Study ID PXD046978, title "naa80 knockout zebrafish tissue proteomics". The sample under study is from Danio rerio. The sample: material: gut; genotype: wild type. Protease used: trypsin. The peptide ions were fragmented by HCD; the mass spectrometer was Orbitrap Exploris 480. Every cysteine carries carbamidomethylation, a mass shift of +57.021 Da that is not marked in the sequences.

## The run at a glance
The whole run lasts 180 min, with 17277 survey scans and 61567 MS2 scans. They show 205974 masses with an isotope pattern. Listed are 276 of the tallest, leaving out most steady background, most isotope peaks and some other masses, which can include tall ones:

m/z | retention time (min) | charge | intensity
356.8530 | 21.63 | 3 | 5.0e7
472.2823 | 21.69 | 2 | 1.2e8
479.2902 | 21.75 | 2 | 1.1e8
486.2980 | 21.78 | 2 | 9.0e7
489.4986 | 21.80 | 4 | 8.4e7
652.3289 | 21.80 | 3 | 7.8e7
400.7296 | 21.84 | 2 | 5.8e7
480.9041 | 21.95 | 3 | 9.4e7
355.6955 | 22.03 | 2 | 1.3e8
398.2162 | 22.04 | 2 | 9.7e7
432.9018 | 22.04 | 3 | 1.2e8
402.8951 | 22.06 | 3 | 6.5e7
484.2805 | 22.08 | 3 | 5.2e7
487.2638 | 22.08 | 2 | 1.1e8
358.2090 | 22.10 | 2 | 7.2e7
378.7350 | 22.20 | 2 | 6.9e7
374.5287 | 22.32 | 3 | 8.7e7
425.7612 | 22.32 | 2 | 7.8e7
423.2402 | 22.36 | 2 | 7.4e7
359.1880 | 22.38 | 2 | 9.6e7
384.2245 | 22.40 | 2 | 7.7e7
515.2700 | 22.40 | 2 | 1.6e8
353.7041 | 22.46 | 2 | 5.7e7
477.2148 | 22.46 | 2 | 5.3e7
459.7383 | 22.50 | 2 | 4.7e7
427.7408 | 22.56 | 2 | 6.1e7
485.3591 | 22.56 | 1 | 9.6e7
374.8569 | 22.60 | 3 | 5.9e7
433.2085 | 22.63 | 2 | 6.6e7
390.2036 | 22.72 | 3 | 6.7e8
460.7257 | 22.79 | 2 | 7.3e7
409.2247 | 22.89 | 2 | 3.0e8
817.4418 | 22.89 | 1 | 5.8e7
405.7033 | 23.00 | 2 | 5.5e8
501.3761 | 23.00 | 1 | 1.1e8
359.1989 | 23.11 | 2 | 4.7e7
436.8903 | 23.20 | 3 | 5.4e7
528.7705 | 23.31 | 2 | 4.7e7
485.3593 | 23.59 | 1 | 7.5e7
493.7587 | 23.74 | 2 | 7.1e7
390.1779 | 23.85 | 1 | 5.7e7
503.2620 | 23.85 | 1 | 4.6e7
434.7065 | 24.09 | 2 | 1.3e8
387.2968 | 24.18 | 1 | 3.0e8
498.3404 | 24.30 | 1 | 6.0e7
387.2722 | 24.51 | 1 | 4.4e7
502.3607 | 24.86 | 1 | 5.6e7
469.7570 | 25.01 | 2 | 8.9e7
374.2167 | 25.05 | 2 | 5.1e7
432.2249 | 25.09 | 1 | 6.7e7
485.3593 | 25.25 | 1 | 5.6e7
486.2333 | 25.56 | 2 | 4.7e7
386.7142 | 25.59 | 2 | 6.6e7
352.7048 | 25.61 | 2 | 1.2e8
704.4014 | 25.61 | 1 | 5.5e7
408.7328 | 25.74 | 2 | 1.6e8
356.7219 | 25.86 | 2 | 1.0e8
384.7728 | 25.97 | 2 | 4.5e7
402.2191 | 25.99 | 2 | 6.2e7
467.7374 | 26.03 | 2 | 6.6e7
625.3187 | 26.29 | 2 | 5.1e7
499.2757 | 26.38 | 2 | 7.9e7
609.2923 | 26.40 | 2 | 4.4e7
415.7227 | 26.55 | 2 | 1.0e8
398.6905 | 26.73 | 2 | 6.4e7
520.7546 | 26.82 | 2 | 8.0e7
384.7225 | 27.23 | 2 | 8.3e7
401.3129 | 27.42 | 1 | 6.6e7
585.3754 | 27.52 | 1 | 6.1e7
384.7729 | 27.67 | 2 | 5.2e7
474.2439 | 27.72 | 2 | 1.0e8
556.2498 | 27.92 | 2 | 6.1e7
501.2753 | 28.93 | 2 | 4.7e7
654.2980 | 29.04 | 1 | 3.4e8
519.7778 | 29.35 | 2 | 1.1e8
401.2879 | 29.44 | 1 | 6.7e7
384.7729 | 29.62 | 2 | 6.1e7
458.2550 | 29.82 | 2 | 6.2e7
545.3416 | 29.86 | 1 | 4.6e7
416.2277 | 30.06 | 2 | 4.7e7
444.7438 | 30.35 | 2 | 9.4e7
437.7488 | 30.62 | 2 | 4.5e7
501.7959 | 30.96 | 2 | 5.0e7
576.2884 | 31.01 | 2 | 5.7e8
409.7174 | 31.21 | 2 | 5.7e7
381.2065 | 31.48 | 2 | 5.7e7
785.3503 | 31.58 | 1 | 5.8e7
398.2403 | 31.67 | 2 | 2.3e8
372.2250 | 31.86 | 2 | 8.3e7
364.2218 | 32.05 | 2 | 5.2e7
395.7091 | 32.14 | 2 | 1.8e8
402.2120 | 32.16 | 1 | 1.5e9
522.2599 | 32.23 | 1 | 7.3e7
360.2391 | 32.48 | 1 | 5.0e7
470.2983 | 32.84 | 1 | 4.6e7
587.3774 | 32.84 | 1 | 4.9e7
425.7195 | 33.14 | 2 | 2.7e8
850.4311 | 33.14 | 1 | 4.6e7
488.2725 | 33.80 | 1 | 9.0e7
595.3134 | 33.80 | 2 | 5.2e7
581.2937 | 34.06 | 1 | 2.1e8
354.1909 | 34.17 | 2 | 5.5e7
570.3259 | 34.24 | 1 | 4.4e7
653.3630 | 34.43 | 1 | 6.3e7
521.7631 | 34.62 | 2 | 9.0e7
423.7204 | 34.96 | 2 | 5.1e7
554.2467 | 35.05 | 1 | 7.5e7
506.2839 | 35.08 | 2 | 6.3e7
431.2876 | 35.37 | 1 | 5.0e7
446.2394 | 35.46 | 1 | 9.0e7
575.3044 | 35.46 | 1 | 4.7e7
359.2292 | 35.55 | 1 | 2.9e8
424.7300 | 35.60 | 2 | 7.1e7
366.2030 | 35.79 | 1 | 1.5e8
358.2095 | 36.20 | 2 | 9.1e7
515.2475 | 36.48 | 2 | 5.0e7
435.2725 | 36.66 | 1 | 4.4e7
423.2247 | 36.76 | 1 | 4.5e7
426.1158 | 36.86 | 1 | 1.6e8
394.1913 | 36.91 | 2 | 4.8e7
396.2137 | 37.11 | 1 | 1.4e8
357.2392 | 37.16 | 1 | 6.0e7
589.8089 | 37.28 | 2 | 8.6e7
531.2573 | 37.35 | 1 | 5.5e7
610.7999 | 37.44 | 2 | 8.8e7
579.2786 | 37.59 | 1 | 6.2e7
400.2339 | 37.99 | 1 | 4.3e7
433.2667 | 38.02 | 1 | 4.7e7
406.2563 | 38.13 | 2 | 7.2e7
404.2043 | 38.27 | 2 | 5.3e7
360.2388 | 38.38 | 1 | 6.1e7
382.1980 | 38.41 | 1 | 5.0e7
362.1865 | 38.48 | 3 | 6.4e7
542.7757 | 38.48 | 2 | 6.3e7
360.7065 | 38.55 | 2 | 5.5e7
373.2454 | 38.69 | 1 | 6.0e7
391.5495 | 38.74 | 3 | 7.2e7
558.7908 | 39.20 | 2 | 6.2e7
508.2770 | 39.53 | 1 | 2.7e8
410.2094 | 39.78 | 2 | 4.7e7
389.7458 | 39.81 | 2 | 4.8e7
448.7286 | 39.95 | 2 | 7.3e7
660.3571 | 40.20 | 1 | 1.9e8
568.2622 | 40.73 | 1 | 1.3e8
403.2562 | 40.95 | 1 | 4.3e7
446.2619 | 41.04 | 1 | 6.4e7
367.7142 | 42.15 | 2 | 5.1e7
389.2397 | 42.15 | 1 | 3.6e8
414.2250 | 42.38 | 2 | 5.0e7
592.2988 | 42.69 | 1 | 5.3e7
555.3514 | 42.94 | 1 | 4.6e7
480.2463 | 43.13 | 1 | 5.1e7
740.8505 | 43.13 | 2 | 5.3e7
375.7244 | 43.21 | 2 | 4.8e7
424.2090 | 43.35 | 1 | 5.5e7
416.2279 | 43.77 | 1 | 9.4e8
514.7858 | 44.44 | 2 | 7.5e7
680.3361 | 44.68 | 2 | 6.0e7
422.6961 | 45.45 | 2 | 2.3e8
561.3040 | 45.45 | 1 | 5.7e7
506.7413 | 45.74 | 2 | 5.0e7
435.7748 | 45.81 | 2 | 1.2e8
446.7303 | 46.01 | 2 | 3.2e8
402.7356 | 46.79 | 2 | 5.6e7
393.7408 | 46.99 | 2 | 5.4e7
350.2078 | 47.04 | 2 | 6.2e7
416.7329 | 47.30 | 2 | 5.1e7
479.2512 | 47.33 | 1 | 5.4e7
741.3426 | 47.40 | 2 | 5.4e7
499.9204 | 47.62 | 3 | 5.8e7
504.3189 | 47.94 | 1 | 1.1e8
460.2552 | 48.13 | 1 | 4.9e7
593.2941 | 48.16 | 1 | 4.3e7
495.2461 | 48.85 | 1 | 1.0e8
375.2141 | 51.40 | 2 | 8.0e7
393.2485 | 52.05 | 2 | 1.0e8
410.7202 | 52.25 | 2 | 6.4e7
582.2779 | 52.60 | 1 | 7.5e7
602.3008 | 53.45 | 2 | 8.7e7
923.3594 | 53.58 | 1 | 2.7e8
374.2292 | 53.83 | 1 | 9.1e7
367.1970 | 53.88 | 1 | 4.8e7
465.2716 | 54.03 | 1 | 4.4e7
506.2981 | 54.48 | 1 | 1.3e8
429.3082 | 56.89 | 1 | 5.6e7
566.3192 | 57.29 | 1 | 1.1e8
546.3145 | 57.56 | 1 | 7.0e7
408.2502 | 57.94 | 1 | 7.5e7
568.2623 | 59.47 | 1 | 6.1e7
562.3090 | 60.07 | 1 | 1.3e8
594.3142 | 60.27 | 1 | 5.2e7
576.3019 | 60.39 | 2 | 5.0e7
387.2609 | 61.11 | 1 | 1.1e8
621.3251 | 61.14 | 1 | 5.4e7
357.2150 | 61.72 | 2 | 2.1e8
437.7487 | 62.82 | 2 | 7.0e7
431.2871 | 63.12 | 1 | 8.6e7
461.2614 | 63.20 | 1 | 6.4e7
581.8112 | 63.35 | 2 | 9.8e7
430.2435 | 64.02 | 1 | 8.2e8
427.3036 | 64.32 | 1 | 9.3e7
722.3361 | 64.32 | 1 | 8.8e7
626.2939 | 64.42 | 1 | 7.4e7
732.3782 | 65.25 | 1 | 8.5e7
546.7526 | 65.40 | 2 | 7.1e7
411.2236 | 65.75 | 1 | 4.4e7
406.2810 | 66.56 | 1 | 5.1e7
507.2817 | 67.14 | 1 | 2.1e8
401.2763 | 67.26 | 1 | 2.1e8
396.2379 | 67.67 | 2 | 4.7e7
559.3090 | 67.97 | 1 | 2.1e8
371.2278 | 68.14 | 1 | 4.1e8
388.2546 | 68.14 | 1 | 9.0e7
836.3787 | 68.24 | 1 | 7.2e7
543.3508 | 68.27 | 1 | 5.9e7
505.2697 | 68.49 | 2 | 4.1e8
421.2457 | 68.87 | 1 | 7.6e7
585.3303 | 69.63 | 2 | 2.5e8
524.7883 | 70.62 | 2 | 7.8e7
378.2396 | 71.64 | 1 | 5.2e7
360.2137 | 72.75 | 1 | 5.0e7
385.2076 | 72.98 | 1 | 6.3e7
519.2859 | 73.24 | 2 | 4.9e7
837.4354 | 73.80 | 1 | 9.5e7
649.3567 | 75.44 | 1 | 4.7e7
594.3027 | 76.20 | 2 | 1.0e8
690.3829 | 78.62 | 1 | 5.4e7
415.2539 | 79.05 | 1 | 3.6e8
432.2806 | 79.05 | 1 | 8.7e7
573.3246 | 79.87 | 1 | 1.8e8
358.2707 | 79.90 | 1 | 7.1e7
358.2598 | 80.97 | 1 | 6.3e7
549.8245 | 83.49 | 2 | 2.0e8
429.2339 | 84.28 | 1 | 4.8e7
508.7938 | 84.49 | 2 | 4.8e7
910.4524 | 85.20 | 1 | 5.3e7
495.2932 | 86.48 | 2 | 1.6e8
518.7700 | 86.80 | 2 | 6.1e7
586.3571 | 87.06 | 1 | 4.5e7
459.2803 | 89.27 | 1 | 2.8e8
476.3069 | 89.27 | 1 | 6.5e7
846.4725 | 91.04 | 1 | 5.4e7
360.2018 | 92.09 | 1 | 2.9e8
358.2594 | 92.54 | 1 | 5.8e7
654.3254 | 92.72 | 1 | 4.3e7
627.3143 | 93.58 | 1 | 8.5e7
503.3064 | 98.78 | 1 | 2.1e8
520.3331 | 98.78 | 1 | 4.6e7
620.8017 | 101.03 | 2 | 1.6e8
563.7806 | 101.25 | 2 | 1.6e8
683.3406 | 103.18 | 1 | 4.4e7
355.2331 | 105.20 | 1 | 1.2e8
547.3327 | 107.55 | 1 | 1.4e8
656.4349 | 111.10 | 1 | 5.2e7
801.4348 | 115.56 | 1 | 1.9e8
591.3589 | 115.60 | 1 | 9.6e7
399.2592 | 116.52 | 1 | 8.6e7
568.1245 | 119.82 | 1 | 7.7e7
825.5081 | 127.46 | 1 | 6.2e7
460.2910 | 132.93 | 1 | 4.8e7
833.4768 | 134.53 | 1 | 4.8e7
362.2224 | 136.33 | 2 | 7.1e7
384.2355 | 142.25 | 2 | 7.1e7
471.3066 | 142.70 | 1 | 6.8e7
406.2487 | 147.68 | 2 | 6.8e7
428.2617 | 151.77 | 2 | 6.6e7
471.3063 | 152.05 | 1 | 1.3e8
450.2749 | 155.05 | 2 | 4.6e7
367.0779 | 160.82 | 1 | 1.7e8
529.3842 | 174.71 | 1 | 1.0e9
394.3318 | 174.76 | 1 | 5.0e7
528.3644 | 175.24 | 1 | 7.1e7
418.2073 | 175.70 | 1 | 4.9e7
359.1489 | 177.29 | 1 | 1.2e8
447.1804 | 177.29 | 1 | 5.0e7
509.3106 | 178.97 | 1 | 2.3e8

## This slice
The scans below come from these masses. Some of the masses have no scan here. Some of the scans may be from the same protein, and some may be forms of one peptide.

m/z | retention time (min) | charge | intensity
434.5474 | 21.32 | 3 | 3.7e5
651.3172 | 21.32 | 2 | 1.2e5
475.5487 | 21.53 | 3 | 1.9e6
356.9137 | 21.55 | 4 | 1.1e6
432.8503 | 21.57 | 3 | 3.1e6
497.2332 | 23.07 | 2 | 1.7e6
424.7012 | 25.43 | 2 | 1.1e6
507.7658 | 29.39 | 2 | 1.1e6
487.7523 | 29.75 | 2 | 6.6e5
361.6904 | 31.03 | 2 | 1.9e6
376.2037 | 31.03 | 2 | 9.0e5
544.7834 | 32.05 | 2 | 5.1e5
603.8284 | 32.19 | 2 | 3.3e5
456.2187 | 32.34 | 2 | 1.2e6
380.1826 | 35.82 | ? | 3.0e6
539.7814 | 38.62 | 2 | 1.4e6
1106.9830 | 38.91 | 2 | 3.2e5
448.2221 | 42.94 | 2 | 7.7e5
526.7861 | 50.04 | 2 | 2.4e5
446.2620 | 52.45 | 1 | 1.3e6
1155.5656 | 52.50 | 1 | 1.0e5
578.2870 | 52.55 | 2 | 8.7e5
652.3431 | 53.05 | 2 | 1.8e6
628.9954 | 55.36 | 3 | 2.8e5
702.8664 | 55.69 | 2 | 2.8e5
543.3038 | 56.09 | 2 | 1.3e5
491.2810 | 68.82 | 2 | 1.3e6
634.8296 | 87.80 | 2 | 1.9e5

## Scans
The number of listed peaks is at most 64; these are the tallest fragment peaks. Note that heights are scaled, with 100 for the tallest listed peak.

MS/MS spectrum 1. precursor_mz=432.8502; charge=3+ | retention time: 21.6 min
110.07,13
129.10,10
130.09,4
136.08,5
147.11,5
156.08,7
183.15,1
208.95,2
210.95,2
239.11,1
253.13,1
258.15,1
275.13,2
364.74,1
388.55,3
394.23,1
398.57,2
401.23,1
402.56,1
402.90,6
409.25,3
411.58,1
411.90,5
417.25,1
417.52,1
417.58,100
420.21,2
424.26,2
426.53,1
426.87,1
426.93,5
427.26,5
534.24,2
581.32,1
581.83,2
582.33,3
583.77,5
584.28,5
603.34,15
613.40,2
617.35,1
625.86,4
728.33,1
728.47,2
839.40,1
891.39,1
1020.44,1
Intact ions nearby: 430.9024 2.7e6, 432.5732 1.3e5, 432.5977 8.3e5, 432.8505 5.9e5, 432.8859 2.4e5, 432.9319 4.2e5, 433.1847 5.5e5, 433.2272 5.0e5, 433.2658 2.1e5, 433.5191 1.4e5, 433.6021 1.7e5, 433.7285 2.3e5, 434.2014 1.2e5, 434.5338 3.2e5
Putative IDs: {"NHHEEEIDHH": "30%"}
Peak identities: immonium H = 110.07, y1 = 156.08, y2-H2O = 275.13

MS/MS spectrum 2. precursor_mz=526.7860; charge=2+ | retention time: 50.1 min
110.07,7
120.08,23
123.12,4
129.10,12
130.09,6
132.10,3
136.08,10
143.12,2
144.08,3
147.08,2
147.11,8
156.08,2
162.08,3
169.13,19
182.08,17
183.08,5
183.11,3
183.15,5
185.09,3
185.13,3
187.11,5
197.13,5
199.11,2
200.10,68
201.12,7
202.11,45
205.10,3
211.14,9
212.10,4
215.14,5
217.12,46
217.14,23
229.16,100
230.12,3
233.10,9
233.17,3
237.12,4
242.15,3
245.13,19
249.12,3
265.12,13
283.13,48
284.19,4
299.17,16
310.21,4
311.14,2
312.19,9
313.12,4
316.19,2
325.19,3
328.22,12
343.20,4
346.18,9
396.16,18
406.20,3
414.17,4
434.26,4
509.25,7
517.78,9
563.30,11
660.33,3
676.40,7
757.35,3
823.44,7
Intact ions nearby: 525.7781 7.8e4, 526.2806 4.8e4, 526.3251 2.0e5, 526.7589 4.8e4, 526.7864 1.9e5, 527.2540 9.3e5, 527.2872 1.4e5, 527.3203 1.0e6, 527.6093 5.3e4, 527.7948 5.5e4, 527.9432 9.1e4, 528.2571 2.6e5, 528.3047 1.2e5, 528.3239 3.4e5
Putative IDs: {"QTFIESSIK": "90%"}
Peak identities: immonium F = 120.08, y1-H2O = 129.10, y1-NH3 = 130.09, y1 = 147.11, b2-H2O = 212.10, b2 = 230.12, y4 = 434.26, precursor-H2O 2+ = 517.78, y5 = 563.30, y6 = 676.40, y7 = 823.44

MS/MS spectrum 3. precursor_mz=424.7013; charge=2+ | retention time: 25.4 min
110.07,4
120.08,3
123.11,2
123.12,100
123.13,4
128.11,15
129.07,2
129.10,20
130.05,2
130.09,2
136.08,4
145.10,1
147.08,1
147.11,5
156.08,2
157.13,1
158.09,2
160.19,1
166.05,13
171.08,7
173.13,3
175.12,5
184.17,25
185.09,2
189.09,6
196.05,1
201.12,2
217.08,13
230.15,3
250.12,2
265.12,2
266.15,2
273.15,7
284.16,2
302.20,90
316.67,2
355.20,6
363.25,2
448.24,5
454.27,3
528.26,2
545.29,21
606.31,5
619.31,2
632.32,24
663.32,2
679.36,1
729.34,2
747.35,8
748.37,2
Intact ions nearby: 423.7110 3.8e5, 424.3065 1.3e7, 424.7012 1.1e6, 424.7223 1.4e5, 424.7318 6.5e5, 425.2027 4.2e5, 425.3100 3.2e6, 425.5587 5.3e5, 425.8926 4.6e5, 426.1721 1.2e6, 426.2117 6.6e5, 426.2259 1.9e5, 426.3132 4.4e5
Putative IDs: {"TDSPCLR": "99%"}
Peak identities: y1-NH3 = 158.09, y1 = 175.12, a2 = 189.09, b2 = 217.08, y4 2+ = 273.15, y5 2+ = 316.67, y3 = 448.24, y4-NH3 = 528.26, y4 = 545.29, y5 = 632.32, y6-H2O = 729.34, y6 = 747.35

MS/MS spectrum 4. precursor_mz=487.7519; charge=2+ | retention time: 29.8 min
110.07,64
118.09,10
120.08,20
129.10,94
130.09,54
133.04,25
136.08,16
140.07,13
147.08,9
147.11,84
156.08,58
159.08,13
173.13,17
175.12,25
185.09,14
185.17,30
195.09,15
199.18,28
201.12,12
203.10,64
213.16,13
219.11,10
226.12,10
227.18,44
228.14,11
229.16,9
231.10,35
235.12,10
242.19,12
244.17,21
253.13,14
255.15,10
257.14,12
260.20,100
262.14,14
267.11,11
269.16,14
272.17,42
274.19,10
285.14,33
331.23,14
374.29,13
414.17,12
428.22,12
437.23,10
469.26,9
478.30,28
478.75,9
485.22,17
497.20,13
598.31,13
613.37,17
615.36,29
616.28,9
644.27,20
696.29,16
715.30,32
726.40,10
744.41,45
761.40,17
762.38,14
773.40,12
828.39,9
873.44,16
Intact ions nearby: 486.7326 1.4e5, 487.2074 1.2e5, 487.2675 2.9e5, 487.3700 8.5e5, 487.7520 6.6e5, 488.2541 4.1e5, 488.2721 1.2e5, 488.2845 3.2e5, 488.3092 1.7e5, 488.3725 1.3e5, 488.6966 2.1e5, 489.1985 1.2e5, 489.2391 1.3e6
Putative IDs: {"TEEHFALK": "99%"}
Peak identities: immonium H = 110.07, immonium F = 120.08, y1-H2O = 129.10, y1-NH3 = 130.09, y1 = 147.11, a2 = 203.10, int(FA) = 219.11, b2 = 231.10, y2-H2O = 242.19, int(HF-CO) = 257.14, y2 = 260.20, int(EH) = 267.11, int(HF) = 285.14, y3 = 331.23, int(EHF) = 414.17, y7-H2O 2+ = 428.22, y7 2+ = 437.23, int(HFAL) = 469.26, y4 = 478.30, precursor-H2O 2+ = 478.75, int(EHFA) = 485.22, b4 = 497.20, y5 = 615.36, b5 = 644.27, b6 = 715.30, y6-H2O = 726.40, y6 = 744.41, b7 = 828.39, y7 = 873.44

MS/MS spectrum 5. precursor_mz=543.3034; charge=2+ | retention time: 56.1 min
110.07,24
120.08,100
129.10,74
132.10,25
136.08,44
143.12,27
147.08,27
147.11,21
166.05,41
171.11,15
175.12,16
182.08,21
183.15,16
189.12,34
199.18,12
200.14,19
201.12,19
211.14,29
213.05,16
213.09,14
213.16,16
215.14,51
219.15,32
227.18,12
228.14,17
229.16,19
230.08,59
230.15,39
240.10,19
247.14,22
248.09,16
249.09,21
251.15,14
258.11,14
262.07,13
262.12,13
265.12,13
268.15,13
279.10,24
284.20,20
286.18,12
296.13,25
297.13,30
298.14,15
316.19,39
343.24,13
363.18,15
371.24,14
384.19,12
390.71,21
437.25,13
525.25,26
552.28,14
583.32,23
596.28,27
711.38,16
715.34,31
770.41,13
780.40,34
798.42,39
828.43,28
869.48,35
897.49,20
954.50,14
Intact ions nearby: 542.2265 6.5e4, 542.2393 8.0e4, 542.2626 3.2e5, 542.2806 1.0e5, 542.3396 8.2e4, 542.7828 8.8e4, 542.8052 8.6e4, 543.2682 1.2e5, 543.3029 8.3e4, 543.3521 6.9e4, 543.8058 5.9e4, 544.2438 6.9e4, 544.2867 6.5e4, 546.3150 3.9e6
Putative IDs: {"RLTPDQSVGL": "99%"}
Peak identities: y1 = 132.10, y2-H2O = 171.11, y2 = 189.12, b3 = 371.24, b7-H2O 2+ = 390.71, b5 = 583.32, b6 = 711.38, a7 = 770.41, b7-H2O = 780.40, b7 = 798.42, a8 = 869.48, b8 = 897.49, b9 = 954.50

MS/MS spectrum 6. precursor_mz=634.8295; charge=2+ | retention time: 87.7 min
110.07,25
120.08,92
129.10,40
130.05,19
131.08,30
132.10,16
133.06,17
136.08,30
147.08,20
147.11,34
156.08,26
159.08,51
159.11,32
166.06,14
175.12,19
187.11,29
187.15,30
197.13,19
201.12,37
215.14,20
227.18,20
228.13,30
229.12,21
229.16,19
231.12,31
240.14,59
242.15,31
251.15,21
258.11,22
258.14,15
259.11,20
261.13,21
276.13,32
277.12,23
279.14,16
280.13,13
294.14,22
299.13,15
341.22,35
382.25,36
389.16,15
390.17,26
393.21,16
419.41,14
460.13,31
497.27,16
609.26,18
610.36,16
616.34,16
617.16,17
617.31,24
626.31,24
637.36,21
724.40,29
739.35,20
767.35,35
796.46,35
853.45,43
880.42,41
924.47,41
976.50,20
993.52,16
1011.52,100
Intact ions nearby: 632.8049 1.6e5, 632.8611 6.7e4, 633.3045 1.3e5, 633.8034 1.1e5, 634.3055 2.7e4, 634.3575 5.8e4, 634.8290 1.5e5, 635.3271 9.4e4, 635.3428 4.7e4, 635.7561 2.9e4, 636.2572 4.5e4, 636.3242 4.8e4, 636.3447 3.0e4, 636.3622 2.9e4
Putative IDs: {"ASVSAENIDHIL": "99%"}
Peak identities: immonium H = 110.07, a2 = 131.08, y1 = 132.10, b2 = 159.08, y2-H2O = 227.18, b3-H2O = 240.14, b3 = 258.14, y3 = 382.25, y4 = 497.27, y5 = 610.36, precursor-NH3 2+ = 626.31, y6 = 724.40, y7 = 853.45, y8 = 924.47, y9 = 1011.52

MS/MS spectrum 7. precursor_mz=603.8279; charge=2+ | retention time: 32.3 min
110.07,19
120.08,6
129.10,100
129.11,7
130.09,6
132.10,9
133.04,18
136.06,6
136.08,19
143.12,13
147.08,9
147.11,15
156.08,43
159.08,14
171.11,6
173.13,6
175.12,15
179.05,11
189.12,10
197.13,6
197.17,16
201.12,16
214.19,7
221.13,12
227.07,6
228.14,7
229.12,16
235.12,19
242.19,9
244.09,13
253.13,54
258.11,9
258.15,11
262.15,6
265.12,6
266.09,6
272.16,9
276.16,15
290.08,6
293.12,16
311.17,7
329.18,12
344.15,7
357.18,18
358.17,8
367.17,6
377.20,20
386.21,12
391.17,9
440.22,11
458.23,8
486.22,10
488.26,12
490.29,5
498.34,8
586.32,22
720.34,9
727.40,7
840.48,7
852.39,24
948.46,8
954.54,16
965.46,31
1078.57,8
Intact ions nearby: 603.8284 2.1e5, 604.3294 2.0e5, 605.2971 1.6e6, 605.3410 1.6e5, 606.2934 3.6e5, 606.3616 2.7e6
Putative IDs: {"KIIDQEINPH": "99%"}
Peak identities: immonium H = 110.07, y1 = 156.08, a2 = 214.19, y2-H2O = 235.12, b2 = 242.19, y2 = 253.13, y3 = 367.17, int(IDQE) = 486.22, y6-NH3 = 720.34, b6 = 727.40, b7 = 840.48, y7 = 852.39, y8-NH3 = 948.46, b8 = 954.54, y8 = 965.46, y9 = 1078.57

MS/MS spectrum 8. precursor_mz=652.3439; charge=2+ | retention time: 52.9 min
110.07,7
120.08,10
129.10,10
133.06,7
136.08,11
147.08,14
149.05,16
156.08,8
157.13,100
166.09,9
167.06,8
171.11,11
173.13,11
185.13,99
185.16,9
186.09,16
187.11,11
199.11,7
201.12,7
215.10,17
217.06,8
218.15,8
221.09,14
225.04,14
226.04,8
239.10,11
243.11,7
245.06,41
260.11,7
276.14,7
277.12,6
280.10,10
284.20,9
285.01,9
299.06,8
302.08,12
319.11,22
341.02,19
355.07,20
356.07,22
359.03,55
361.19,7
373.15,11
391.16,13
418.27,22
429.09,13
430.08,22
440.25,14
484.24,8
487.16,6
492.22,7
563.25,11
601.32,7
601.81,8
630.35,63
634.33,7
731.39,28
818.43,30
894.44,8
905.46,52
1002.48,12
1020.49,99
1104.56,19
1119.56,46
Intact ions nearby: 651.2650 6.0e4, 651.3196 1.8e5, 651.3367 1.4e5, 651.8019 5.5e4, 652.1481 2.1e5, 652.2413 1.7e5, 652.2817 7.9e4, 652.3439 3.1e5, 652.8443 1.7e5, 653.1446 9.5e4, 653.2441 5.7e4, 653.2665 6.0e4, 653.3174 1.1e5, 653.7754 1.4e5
Putative IDs: {"ALVDSSTPDSLAK": "99%"}
Peak identities: y1-H2O = 129.10, a2 = 157.13, int(TP-CO) = 171.11, b2 = 185.13, int(VD-CO) = 187.11, int(TP) = 199.11, y2-NH3 = 201.12, int(VD) = 215.10, y2 = 218.15, b3 = 284.20, y4 = 418.27, int(PDSLA) = 484.24, y6 = 630.35, y7 = 731.39, y8 = 818.43, y9 = 905.46, y10-H2O = 1002.48, y10 = 1020.49, y11 = 1119.56

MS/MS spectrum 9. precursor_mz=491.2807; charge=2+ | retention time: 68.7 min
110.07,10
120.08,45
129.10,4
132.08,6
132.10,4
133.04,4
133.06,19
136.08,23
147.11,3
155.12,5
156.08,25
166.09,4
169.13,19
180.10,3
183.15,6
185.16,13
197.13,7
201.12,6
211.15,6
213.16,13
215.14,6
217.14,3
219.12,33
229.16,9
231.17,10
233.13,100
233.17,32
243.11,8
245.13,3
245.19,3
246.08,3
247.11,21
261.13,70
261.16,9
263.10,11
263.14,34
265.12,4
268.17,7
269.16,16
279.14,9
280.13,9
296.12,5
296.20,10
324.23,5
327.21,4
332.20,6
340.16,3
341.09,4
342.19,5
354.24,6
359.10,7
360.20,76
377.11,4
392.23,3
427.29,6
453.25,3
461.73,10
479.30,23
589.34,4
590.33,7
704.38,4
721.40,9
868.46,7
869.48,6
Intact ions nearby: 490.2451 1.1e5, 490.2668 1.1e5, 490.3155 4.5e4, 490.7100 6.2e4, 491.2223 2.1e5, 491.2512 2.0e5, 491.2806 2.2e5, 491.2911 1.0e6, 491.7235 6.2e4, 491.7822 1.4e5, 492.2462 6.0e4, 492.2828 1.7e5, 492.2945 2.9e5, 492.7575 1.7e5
Putative IDs: {"IFNQPILH": "75%"}
Peak identities: immonium H = 110.07, immonium F = 120.08, y1 = 156.08, a2 = 233.17, b2 = 261.16, y2 = 269.16, int(PIL) = 324.23, int(NQP) = 340.16, int(NQPI) = 453.25, y4 = 479.30, y5-NH3 = 590.33, y6 = 721.40

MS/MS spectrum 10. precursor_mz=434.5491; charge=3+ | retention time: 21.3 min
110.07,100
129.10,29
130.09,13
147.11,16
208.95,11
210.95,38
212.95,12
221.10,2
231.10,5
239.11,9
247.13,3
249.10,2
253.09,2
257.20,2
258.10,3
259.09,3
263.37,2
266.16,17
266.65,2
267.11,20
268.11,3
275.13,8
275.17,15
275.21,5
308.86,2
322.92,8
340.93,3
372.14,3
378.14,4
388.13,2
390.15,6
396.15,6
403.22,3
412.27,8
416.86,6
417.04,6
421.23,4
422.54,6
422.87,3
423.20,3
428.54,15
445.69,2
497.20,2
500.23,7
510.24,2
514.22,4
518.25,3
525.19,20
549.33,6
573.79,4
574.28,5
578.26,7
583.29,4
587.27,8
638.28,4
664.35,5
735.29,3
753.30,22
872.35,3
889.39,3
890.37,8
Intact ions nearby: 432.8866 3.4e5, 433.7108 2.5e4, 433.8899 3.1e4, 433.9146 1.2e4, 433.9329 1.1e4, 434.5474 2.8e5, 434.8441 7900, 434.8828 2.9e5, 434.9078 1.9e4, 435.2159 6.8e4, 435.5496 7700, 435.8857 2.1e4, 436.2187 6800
Putative IDs: {"HEEEIDHHKK": "99%"}
Peak identities: immonium H = 110.07, y1-H2O = 129.10, y1-NH3 = 130.09, y1 = 147.11, int(EE-CO) = 231.10, a2 = 239.11, int(HH-CO) = 247.13, b2-H2O = 249.10, int(DH) = 253.09, y2-H2O = 257.20, int(EE) = 259.09, int(HK) = 266.16, y4-NH3 2+ = 266.65, b2 = 267.11, int(HH) = 275.13, y4 2+ = 275.17, y2 = 275.21, b3-H2O = 378.14, int(DHH) = 390.15, b3 = 396.15, int(HHK) = 403.22, y3 = 412.27, precursor-H2O 3+ = 428.54, b7 2+ = 445.69, a4 = 497.20, b8 2+ = 514.22, b4 = 525.19, y4 = 549.33, y9-H2O 2+ = 573.79, y9-NH3 2+ = 574.28, b9 2+ = 578.26, b5 = 638.28, y5 = 664.35, b6-H2O = 735.29, b6 = 753.30, b7-H2O = 872.35, b7 = 890.37

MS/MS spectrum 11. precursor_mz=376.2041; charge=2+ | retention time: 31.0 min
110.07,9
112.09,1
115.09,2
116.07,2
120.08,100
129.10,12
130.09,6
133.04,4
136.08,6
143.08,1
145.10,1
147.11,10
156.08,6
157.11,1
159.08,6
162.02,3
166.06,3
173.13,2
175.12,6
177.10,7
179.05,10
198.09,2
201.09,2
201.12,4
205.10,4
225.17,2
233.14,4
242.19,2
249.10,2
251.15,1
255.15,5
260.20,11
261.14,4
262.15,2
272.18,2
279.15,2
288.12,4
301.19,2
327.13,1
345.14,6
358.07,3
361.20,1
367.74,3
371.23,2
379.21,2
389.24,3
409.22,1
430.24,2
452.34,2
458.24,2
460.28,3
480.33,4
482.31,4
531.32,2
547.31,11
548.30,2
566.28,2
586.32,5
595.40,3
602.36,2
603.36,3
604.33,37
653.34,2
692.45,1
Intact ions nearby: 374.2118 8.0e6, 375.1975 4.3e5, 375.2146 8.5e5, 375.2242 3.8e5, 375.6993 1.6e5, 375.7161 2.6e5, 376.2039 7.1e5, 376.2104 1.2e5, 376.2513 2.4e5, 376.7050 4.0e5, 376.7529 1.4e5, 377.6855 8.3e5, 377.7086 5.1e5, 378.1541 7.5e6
Putative IDs: {"FGSAELK": "99%"}
Peak identities: immonium F = 120.08, y1-H2O = 129.10, y1-NH3 = 130.09, y1 = 147.11, int(SA) = 159.08, a2 = 177.10, int(AE) = 201.09, b2 = 205.10, y2-H2O = 242.19, y2 = 260.20, int(SAE) = 288.12, int(GSAE) = 345.14, y3-H2O = 371.23, y3 = 389.24, y4 = 460.28, y5 = 547.31, y6-H2O = 586.32, y6 = 604.33

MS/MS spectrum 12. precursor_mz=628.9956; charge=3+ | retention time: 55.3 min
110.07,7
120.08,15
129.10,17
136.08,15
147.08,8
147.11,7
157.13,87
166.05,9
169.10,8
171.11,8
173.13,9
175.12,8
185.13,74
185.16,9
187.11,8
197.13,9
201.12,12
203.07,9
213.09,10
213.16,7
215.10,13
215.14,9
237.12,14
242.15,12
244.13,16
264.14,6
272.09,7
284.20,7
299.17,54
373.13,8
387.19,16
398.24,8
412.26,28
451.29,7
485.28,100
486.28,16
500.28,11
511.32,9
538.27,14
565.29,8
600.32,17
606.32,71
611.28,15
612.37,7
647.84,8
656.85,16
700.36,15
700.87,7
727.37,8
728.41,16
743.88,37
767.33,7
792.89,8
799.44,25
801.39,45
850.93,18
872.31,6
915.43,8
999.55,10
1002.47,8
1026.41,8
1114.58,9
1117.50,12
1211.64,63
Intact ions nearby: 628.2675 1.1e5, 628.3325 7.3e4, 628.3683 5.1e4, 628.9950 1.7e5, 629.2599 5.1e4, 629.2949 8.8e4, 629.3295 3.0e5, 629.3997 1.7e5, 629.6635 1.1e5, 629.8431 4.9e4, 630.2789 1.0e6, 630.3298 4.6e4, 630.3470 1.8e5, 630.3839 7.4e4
Compared with scan 8, this peptide measures about 581.29 Da heavier. Shared peaks include scan 8's b2 and b3. Shifted by that mass: scan 8's y2 to 799.44 (y7 here), y4 to 999.55 (y9 here), y6 to 1211.64 (y11 here).
Putative IDs: {"ALVDSSTPDSLAKDPNVR": "99%"}
Peak identities: a2 = 157.13, int(SL-CO) = 173.13, y1 = 175.12, b2 = 185.13, int(LV-CO) = 185.16, int(VD-CO) = 187.11, int(SL) = 201.12, int(DS) = 203.07, int(PD) = 213.09, int(LV) = 213.16, int(VD) = 215.10, int(KD) = 244.13, b3 = 284.20, int(DSLA) = 387.19, y4 = 485.28, y9 2+ = 500.28, y5 = 600.32, y11 2+ = 606.32, y12-H2O 2+ = 647.84, y12 2+ = 656.85, y13 2+ = 700.36, y6 = 728.41, y14 2+ = 743.88, y7 = 799.44, y15 2+ = 801.39, y16 2+ = 850.93, y9 = 999.55, y11 = 1211.64

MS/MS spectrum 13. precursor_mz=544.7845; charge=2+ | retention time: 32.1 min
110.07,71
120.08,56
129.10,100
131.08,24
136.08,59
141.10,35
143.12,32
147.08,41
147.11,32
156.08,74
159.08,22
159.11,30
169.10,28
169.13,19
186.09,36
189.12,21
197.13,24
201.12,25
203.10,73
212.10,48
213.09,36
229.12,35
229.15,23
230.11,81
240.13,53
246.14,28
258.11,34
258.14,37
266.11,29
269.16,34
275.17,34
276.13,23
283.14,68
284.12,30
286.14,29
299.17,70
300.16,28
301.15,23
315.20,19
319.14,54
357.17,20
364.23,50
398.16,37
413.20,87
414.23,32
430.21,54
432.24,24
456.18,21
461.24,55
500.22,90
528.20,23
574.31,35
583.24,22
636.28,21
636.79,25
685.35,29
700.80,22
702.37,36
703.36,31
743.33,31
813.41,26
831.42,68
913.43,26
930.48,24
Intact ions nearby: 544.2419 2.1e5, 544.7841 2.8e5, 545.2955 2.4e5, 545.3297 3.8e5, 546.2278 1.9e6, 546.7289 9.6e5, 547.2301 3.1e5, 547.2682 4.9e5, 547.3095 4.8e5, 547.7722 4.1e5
Putative IDs: {"ASVEQIADQK": "99%"}
Peak identities: y1-H2O = 129.10, a2 = 131.08, y1 = 147.11, b2 = 159.08, b3-H2O = 240.13, b3 = 258.14, y2 = 275.17, y4 = 461.24, y5 = 574.31, y6-NH3 = 685.35, y6 = 702.37, y7-H2O = 813.41, y7 = 831.42, y8 = 930.48

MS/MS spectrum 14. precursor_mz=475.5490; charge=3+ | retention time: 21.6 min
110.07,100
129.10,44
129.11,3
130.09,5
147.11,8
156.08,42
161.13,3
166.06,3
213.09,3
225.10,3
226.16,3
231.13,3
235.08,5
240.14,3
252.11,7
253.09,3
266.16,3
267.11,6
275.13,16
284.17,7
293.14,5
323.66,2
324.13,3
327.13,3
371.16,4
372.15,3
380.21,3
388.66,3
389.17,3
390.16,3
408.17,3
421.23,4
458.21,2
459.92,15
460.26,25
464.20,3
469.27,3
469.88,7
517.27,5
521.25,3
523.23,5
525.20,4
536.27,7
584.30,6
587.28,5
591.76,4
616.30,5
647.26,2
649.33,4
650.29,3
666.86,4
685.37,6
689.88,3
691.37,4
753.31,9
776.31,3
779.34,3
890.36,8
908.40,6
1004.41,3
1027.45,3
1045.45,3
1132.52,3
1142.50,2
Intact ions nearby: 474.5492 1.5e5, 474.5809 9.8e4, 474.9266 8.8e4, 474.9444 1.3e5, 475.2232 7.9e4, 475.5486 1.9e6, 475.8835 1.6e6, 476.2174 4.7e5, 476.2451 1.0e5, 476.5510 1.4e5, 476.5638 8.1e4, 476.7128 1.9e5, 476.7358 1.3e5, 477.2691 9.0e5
Putative IDs: {"NHHEEEIDHHK": "99%"}
Peak identities: immonium H = 110.07, y1-H2O = 129.10, y1-NH3 = 130.09, y1 = 147.11, b2-NH3 = 235.08, b2 = 252.11, y2-H2O = 266.16, y2 = 284.17, b5 2+ = 324.13, b3-H2O = 371.16, b3-NH3 = 372.15, b6 2+ = 388.66, b3 = 389.17, int(DHH) = 390.16, y3 = 421.23, precursor-NH3 3+ = 469.88, int(HEEE) = 525.20, y4 = 536.27, y9 2+ = 587.28, b5 = 647.26, y5 = 649.33, b6 = 776.31, b8 = 1004.41

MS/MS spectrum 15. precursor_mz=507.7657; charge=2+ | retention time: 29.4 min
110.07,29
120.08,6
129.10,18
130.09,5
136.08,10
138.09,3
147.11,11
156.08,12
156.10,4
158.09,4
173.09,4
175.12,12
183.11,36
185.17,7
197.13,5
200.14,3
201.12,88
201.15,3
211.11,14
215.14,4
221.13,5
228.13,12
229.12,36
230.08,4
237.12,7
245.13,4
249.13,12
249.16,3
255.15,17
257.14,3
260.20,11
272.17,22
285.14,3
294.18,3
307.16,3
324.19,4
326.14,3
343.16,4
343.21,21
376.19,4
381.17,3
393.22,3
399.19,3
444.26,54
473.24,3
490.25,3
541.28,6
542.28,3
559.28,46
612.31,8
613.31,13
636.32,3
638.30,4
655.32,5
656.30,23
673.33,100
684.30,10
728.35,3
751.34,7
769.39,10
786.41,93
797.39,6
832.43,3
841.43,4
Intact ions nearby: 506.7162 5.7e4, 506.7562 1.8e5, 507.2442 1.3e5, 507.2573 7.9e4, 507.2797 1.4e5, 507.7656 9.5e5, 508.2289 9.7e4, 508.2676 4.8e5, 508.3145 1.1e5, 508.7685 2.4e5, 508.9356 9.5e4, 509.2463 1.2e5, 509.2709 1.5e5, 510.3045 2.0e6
Putative IDs: {"EVLNDTAPR": "99%"}
Peak identities: y1-NH3 = 158.09, int(TA) = 173.09, y1 = 175.12, int(LN-CO) = 200.14, a2 = 201.12, b2-H2O = 211.11, int(LN) = 228.13, b2 = 229.12, int(ND) = 230.08, y2-NH3 = 255.15, y2 = 272.17, b3-H2O = 324.19, int(LND) = 343.16, y3 = 343.21, y4 = 444.26, y5 = 559.28, y6-NH3 = 656.30, y6 = 673.33, y7-NH3 = 769.39, y7 = 786.41

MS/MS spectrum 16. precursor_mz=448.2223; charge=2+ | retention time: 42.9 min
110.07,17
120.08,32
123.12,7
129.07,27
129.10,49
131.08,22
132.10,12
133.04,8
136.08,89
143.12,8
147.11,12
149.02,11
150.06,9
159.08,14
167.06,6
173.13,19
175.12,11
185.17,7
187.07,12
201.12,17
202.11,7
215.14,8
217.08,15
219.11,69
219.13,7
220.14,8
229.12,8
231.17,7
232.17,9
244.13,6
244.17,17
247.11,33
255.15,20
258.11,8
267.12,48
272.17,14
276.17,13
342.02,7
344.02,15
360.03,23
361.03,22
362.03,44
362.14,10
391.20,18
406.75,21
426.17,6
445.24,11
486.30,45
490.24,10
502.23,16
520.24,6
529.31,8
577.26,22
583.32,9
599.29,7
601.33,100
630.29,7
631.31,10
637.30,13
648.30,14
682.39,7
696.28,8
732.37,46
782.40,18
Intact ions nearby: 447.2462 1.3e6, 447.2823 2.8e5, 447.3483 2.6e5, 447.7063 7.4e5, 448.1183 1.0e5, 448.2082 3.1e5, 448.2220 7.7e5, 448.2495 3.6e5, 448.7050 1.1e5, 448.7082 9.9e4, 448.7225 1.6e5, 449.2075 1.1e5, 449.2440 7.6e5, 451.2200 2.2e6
Putative IDs: {"YMDTLPR": "98%"}
Peak identities: immonium Y = 136.08, y1 = 175.12, y2-NH3 = 255.15, a2 = 267.12, y2 = 272.17, y4 = 486.30, y5-H2O = 583.32, y5 = 601.33, y6 = 732.37

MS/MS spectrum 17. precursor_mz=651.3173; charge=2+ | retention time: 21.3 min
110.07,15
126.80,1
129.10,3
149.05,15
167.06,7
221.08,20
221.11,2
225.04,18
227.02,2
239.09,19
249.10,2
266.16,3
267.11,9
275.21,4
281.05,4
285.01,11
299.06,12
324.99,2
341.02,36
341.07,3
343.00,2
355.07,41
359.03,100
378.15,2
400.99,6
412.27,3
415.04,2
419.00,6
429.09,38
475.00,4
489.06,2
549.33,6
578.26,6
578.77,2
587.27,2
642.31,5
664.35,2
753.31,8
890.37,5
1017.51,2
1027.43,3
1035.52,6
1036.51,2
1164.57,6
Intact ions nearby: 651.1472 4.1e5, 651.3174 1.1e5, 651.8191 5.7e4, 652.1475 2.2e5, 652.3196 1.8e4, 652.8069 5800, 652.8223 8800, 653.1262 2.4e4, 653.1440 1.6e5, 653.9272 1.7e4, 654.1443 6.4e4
The same neutral mass as scan 10, at another charge and at about the same time. The peaks in common include that scan's b2, b6, b7, b9 2+, y2, y3, y4 and y5.
Putative IDs: {"HEEEIDHHKK": "99%"}
Peak identities: immonium H = 110.07, y1-H2O = 129.10, b2-H2O = 249.10, b2 = 267.11, y2 = 275.21, y3 = 412.27, y4 = 549.33, b9 2+ = 578.26, precursor-H2O 2+ = 642.31, y5 = 664.35, b6 = 753.31, b7 = 890.37, y8-H2O = 1017.51, y8 = 1035.52, y9 = 1164.57

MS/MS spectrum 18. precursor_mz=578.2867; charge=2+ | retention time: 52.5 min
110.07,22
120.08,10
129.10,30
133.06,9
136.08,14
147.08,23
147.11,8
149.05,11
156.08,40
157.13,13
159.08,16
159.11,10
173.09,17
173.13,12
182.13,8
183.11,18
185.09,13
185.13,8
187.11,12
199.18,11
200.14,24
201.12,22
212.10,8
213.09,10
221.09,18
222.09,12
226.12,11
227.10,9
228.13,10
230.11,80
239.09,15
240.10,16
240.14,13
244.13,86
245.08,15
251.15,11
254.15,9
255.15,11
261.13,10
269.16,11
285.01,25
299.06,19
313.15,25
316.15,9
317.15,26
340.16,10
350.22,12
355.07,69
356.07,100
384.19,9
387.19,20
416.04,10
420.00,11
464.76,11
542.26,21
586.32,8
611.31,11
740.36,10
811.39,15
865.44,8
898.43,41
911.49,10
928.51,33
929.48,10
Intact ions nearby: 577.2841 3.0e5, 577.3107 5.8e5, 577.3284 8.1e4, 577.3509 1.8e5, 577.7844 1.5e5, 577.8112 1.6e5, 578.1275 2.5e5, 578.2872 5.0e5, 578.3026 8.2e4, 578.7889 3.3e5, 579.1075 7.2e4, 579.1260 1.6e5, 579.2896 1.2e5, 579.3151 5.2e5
Against scan 6, this peptide measures about 113.09 Da lighter. Recurring here: scan 6's b2. Moved by the same mass: scan 6's y3 to 269.16 (y2 here), y4 to 384.19 (y3 here), y6 to 611.31 (y5 here), y7 to 740.36 (y6 here), y8 to 811.39 (y7 here).
Putative IDs: {"ASVSAENIDHI": "90%"}
Peak identities: immonium H = 110.07, b2 = 159.08, b3-H2O = 240.14, y2-H2O = 251.15, y2 = 269.16, y3 = 384.19, y5 = 611.31, y6 = 740.36, y7 = 811.39, y8 = 898.43

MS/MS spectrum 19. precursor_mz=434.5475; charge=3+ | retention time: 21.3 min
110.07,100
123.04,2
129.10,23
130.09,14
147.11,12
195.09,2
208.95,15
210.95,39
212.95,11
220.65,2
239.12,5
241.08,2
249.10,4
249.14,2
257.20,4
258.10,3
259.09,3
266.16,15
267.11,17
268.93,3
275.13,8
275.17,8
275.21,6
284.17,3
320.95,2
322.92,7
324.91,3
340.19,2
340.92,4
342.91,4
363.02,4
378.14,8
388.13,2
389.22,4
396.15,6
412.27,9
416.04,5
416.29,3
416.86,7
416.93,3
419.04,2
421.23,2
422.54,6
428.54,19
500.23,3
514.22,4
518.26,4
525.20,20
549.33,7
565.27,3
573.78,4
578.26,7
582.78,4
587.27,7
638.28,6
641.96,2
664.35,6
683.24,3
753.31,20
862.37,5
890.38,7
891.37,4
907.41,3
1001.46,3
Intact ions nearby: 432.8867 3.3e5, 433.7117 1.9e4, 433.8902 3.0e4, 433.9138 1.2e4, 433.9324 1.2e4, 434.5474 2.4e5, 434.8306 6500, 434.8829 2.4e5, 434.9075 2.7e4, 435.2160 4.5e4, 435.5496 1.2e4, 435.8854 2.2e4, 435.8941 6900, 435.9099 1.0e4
The same neutral mass as scan 17, at another charge and at about the same time. The peaks in common include that scan's b2, b6, b9 2+, y2, y3, y4 and y5.
Putative IDs: {"HEEEIDHHKK": "99%"}
Peak identities: immonium H = 110.07, y1-H2O = 129.10, y1-NH3 = 130.09, y1 = 147.11, a2 = 239.12, int(EE-H2O) = 241.08, b2-H2O = 249.10, y2-H2O = 257.20, int(EE) = 259.09, int(HK) = 266.16, b2 = 267.11, int(HH) = 275.13, y4 2+ = 275.17, y2 = 275.21, b3-H2O = 378.14, int(EEE) = 388.13, y6 2+ = 389.22, b3 = 396.15, y3 = 412.27, precursor-H2O 3+ = 428.54, b8 2+ = 514.22, y8 2+ = 518.26, b4 = 525.20, y4 = 549.33, y9-H2O 2+ = 573.78, b9 2+ = 578.26, y9 2+ = 582.78, b5 = 638.28, y5 = 664.35, b6 = 753.31

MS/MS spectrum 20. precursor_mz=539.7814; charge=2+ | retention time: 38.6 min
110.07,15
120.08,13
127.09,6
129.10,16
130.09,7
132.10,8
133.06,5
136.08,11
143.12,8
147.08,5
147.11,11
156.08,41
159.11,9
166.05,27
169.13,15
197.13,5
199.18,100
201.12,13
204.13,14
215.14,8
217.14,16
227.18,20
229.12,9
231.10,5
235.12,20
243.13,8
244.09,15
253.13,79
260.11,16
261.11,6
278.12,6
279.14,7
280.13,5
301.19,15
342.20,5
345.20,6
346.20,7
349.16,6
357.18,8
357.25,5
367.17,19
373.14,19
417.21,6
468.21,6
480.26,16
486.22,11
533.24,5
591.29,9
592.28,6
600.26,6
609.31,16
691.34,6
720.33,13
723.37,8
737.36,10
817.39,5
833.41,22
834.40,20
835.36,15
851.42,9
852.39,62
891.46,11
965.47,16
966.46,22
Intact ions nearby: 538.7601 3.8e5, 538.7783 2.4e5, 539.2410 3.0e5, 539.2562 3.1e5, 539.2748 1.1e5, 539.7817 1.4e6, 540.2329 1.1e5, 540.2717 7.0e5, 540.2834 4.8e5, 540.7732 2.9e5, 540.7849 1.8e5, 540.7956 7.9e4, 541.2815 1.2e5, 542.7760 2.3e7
Compared with scan 7, this peptide measures about 128.09 Da lighter. Recurring here: scan 7's y1, y2, y3, y7 and y8.
Putative IDs: {"IIDQEINPH": "99%"}
Peak identities: immonium H = 110.07, y1 = 156.08, a2 = 199.18, int(ID-CO) = 201.12, int(EI-CO) = 215.14, b2 = 227.18, int(ID) = 229.12, y2-H2O = 235.12, int(EI) = 243.13, int(DQ) = 244.09, y2 = 253.13, b3 = 342.20, y3-H2O = 349.16, int(IDQ) = 357.18, y3 = 367.17, int(DQE) = 373.14, y4 = 480.26, int(IDQE) = 486.22, y5-H2O = 591.29, y5-NH3 = 592.28, y5 = 609.31, y6-NH3 = 720.33, y6 = 737.36, y7-NH3 = 835.36, y7 = 852.39, y8 = 965.47

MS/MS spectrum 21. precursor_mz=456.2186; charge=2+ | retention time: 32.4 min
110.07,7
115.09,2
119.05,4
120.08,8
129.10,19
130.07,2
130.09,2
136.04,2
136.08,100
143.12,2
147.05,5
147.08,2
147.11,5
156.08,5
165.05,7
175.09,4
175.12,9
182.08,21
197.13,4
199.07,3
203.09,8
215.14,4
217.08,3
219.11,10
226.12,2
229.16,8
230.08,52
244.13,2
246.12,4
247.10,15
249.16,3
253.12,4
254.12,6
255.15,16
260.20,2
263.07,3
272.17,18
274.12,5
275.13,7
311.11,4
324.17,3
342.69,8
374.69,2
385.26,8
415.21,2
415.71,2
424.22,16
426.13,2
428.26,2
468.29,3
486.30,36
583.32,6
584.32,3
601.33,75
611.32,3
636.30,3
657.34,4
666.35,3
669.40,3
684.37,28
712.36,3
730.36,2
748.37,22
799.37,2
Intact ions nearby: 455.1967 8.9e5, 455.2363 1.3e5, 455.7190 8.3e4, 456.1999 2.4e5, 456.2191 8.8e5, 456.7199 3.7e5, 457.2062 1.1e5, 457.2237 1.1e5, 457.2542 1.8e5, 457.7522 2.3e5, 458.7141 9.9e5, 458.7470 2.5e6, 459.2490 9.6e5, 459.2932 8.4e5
Compared with scan 16, this peptide measures about 15.99 Da heavier. Shared peaks include scan 16's y1, y2, y4 and y5. Shifted by that mass: scan 16's y6 to 748.37.
Putative IDs: {"YM[+15.9949]DTLPR": "99%"}
Peak identities: immonium Y = 136.08, y1 = 175.12, int(TL-H2O) = 197.13, int(DT-H2O) = 199.07, int(TL) = 215.14, int(DT) = 217.08, y2-NH3 = 255.15, int(M[+15.9949]D) = 263.07, y2 = 272.17, b2 = 311.11, y6-CH4SO 2+ = 342.69, y6 2+ = 374.69, y3 = 385.26, precursor-CH4SO 2+ = 424.22, b3 = 426.13, y4-H2O = 468.29, y4 = 486.30, y5-H2O = 583.32, y5 = 601.33, y6-CH4SO = 684.37, y6-H2O = 730.36, y6 = 748.37

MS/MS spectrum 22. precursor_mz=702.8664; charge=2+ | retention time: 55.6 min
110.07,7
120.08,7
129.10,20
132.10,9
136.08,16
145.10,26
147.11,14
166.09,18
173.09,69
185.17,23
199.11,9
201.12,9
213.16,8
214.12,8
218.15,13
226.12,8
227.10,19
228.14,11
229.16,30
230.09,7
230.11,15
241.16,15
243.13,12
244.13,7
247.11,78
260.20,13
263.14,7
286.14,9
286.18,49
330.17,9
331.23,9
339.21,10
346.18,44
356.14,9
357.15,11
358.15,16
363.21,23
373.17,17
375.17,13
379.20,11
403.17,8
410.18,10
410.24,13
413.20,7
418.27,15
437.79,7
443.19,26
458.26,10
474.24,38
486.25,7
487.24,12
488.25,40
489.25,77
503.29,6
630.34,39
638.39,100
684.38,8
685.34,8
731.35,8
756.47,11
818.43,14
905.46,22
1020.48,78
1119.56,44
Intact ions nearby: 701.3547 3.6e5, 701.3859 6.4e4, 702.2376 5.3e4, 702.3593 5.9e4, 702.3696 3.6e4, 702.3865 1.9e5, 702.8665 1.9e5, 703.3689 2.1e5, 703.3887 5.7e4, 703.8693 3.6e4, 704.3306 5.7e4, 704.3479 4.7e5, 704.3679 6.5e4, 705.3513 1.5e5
Against scan 8, this peptide measures about 101.05 Da heavier. The peaks in common include that scan's y2, y4, y6, y8, y9, y10 and y11. Moved by the same mass: that scan's b2 to 286.18 (b3 here).
Putative IDs: {"TALVDSSTPDSLAK": "99%"}
Peak identities: y1-H2O = 129.10, a2 = 145.10, y1 = 147.11, b2 = 173.09, y2-NH3 = 201.12, y2 = 218.15, int(STP) = 286.14, b3 = 286.18, y3 = 331.23, int(SSTP) = 373.17, int(PDSL) = 413.20, y4 = 418.27, y6 = 630.34, y8 = 818.43, y9 = 905.46, y10 = 1020.48, y11 = 1119.56

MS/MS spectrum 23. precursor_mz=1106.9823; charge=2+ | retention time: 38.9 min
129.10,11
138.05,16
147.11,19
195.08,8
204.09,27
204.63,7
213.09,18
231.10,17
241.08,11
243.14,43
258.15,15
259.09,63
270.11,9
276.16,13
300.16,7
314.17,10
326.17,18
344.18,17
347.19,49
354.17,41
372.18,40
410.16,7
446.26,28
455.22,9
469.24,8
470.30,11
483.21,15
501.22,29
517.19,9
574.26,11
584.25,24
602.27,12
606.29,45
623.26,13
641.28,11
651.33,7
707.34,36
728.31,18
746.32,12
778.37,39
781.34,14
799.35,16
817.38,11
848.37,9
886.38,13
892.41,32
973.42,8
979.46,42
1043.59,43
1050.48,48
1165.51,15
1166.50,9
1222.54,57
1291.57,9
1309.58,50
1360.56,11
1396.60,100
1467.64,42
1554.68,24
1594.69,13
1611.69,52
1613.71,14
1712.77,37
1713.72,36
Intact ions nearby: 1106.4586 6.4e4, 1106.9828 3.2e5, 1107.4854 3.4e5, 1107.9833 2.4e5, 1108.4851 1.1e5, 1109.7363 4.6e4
Putative IDs: {"EELETGSASSGDASNATCVAEK": "99%"}
Peak identities: y1-H2O = 129.10, y1 = 147.11, a2 = 231.10, b2-H2O = 241.08, int(EL) = 243.14, y2-H2O = 258.15, b2 = 259.09, y2 = 276.16, int(VAE) = 300.16, a3 = 344.18, y3 = 347.19, b3-H2O = 354.17, b3 = 372.18, y4 = 446.26, b4-H2O = 483.21, b4 = 501.22, y11-H2O 2+ = 574.26, b5-H2O = 584.25, b5 = 602.27, y5 = 606.29, b6-H2O = 641.28, y6 = 707.34, b7-H2O = 728.31, b7 = 746.32, y7 = 778.37, b8-H2O = 799.35, y18-NH3 2+ = 848.37, b9-H2O = 886.38, y8 = 892.41, b10-H2O = 973.42, y9 = 979.46, y10 = 1050.48, y11 = 1165.51, y12 = 1222.54, y13-H2O = 1291.57, y13 = 1309.58, y14 = 1396.60, y15 = 1467.64, y16 = 1554.68, y17-NH3 = 1594.69, y17 = 1611.69, y18 = 1712.77

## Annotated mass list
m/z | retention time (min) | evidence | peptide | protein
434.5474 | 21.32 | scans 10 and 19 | HEEEIDHHKK | atp5if1a
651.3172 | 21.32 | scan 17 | HEEEIDHHKK | atp5if1a
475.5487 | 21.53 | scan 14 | NHHEEEIDHHK | atp5if1a
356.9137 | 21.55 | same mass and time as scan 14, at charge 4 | NHHEEEIDHHK | atp5if1a
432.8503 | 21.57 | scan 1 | NHHEEEIDHH (only a guess) | atp5if1a, if the peptide is right
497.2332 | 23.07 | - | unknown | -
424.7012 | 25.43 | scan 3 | TDSPCLR | dnpep
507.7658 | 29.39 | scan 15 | EVLNDTAPR | qars1
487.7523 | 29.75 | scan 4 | TEEHFALK | Zgc:85777 (Q6NWF0)
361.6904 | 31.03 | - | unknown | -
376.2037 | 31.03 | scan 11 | FGSAELK | Zgc:85777 (Q6NWF0)
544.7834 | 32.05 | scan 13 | ASVEQIADQK | chia.4
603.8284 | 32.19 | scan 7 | KIIDQEINPH | Zgc:85777 (Q6NWF0)
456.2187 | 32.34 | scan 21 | YM[+15.9949]DTLPR | Zgc:85777 (Q6NWF0)
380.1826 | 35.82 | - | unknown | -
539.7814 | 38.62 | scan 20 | IIDQEINPH | Zgc:85777 (Q6NWF0)
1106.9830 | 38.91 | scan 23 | EELETGSASSGDASNATCVAEK | dnpep
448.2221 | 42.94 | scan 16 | YMDTLPR | Zgc:85777 (Q6NWF0)
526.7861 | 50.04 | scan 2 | QTFIESSIK | chia.4
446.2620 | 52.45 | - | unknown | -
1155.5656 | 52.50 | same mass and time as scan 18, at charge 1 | ASVSAENIDHI | Zgc:85777 (Q6NWF0)
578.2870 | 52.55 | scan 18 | ASVSAENIDHI | Zgc:85777 (Q6NWF0)
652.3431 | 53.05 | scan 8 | ALVDSSTPDSLAK | dnpep
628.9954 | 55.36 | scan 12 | ALVDSSTPDSLAKDPNVR | dnpep
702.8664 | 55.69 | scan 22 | TALVDSSTPDSLAK | dnpep
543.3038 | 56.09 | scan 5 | RLTPDQSVGL | qars1
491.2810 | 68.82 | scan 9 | IFNQPILH (uncertain) | Zgc:85777 (Q6NWF0), if the peptide is right
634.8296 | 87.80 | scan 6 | ASVSAENIDHIL | Zgc:85777 (Q6NWF0)

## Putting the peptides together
- Scans 2 and 13: 2 peptides of Acidic mammalian chitinase (chia.4, Q7SYA8). These scans cover residues 117-125 and 312-321 of its 475 residues.
- Scans 3, 8, 12, 22 and 23: 5 peptides of Aspartyl aminopeptidase (dnpep, F1QRP8). These scans cover residues 94-100, 194-215 and 274-292 of its 474 residues.
- Scans 4, 6, 7, 11, 16, 18, 20 and 21: 7 peptides of Zgc:85777 (zgc:85777, Q6NWF0). These scans cover residues 40-51, 53-60, 65-74, 150-156 and 425-431 of its 432 residues. Scan 9 may belong here too.
- Scans 5 and 15: 2 peptides of Glutamine--tRNA ligase (qars1, A0AB13AB14). These scans cover residues 558-566 and 628-637 of its 774 residues.
- Scans 10, 14, 17 and 19: 2 peptides of ATPase inhibitor A, mitochondrial (atp5if1a, A3KNL5). These scans cover residues 71-82 of its 105 residues. Scan 1 may belong here too.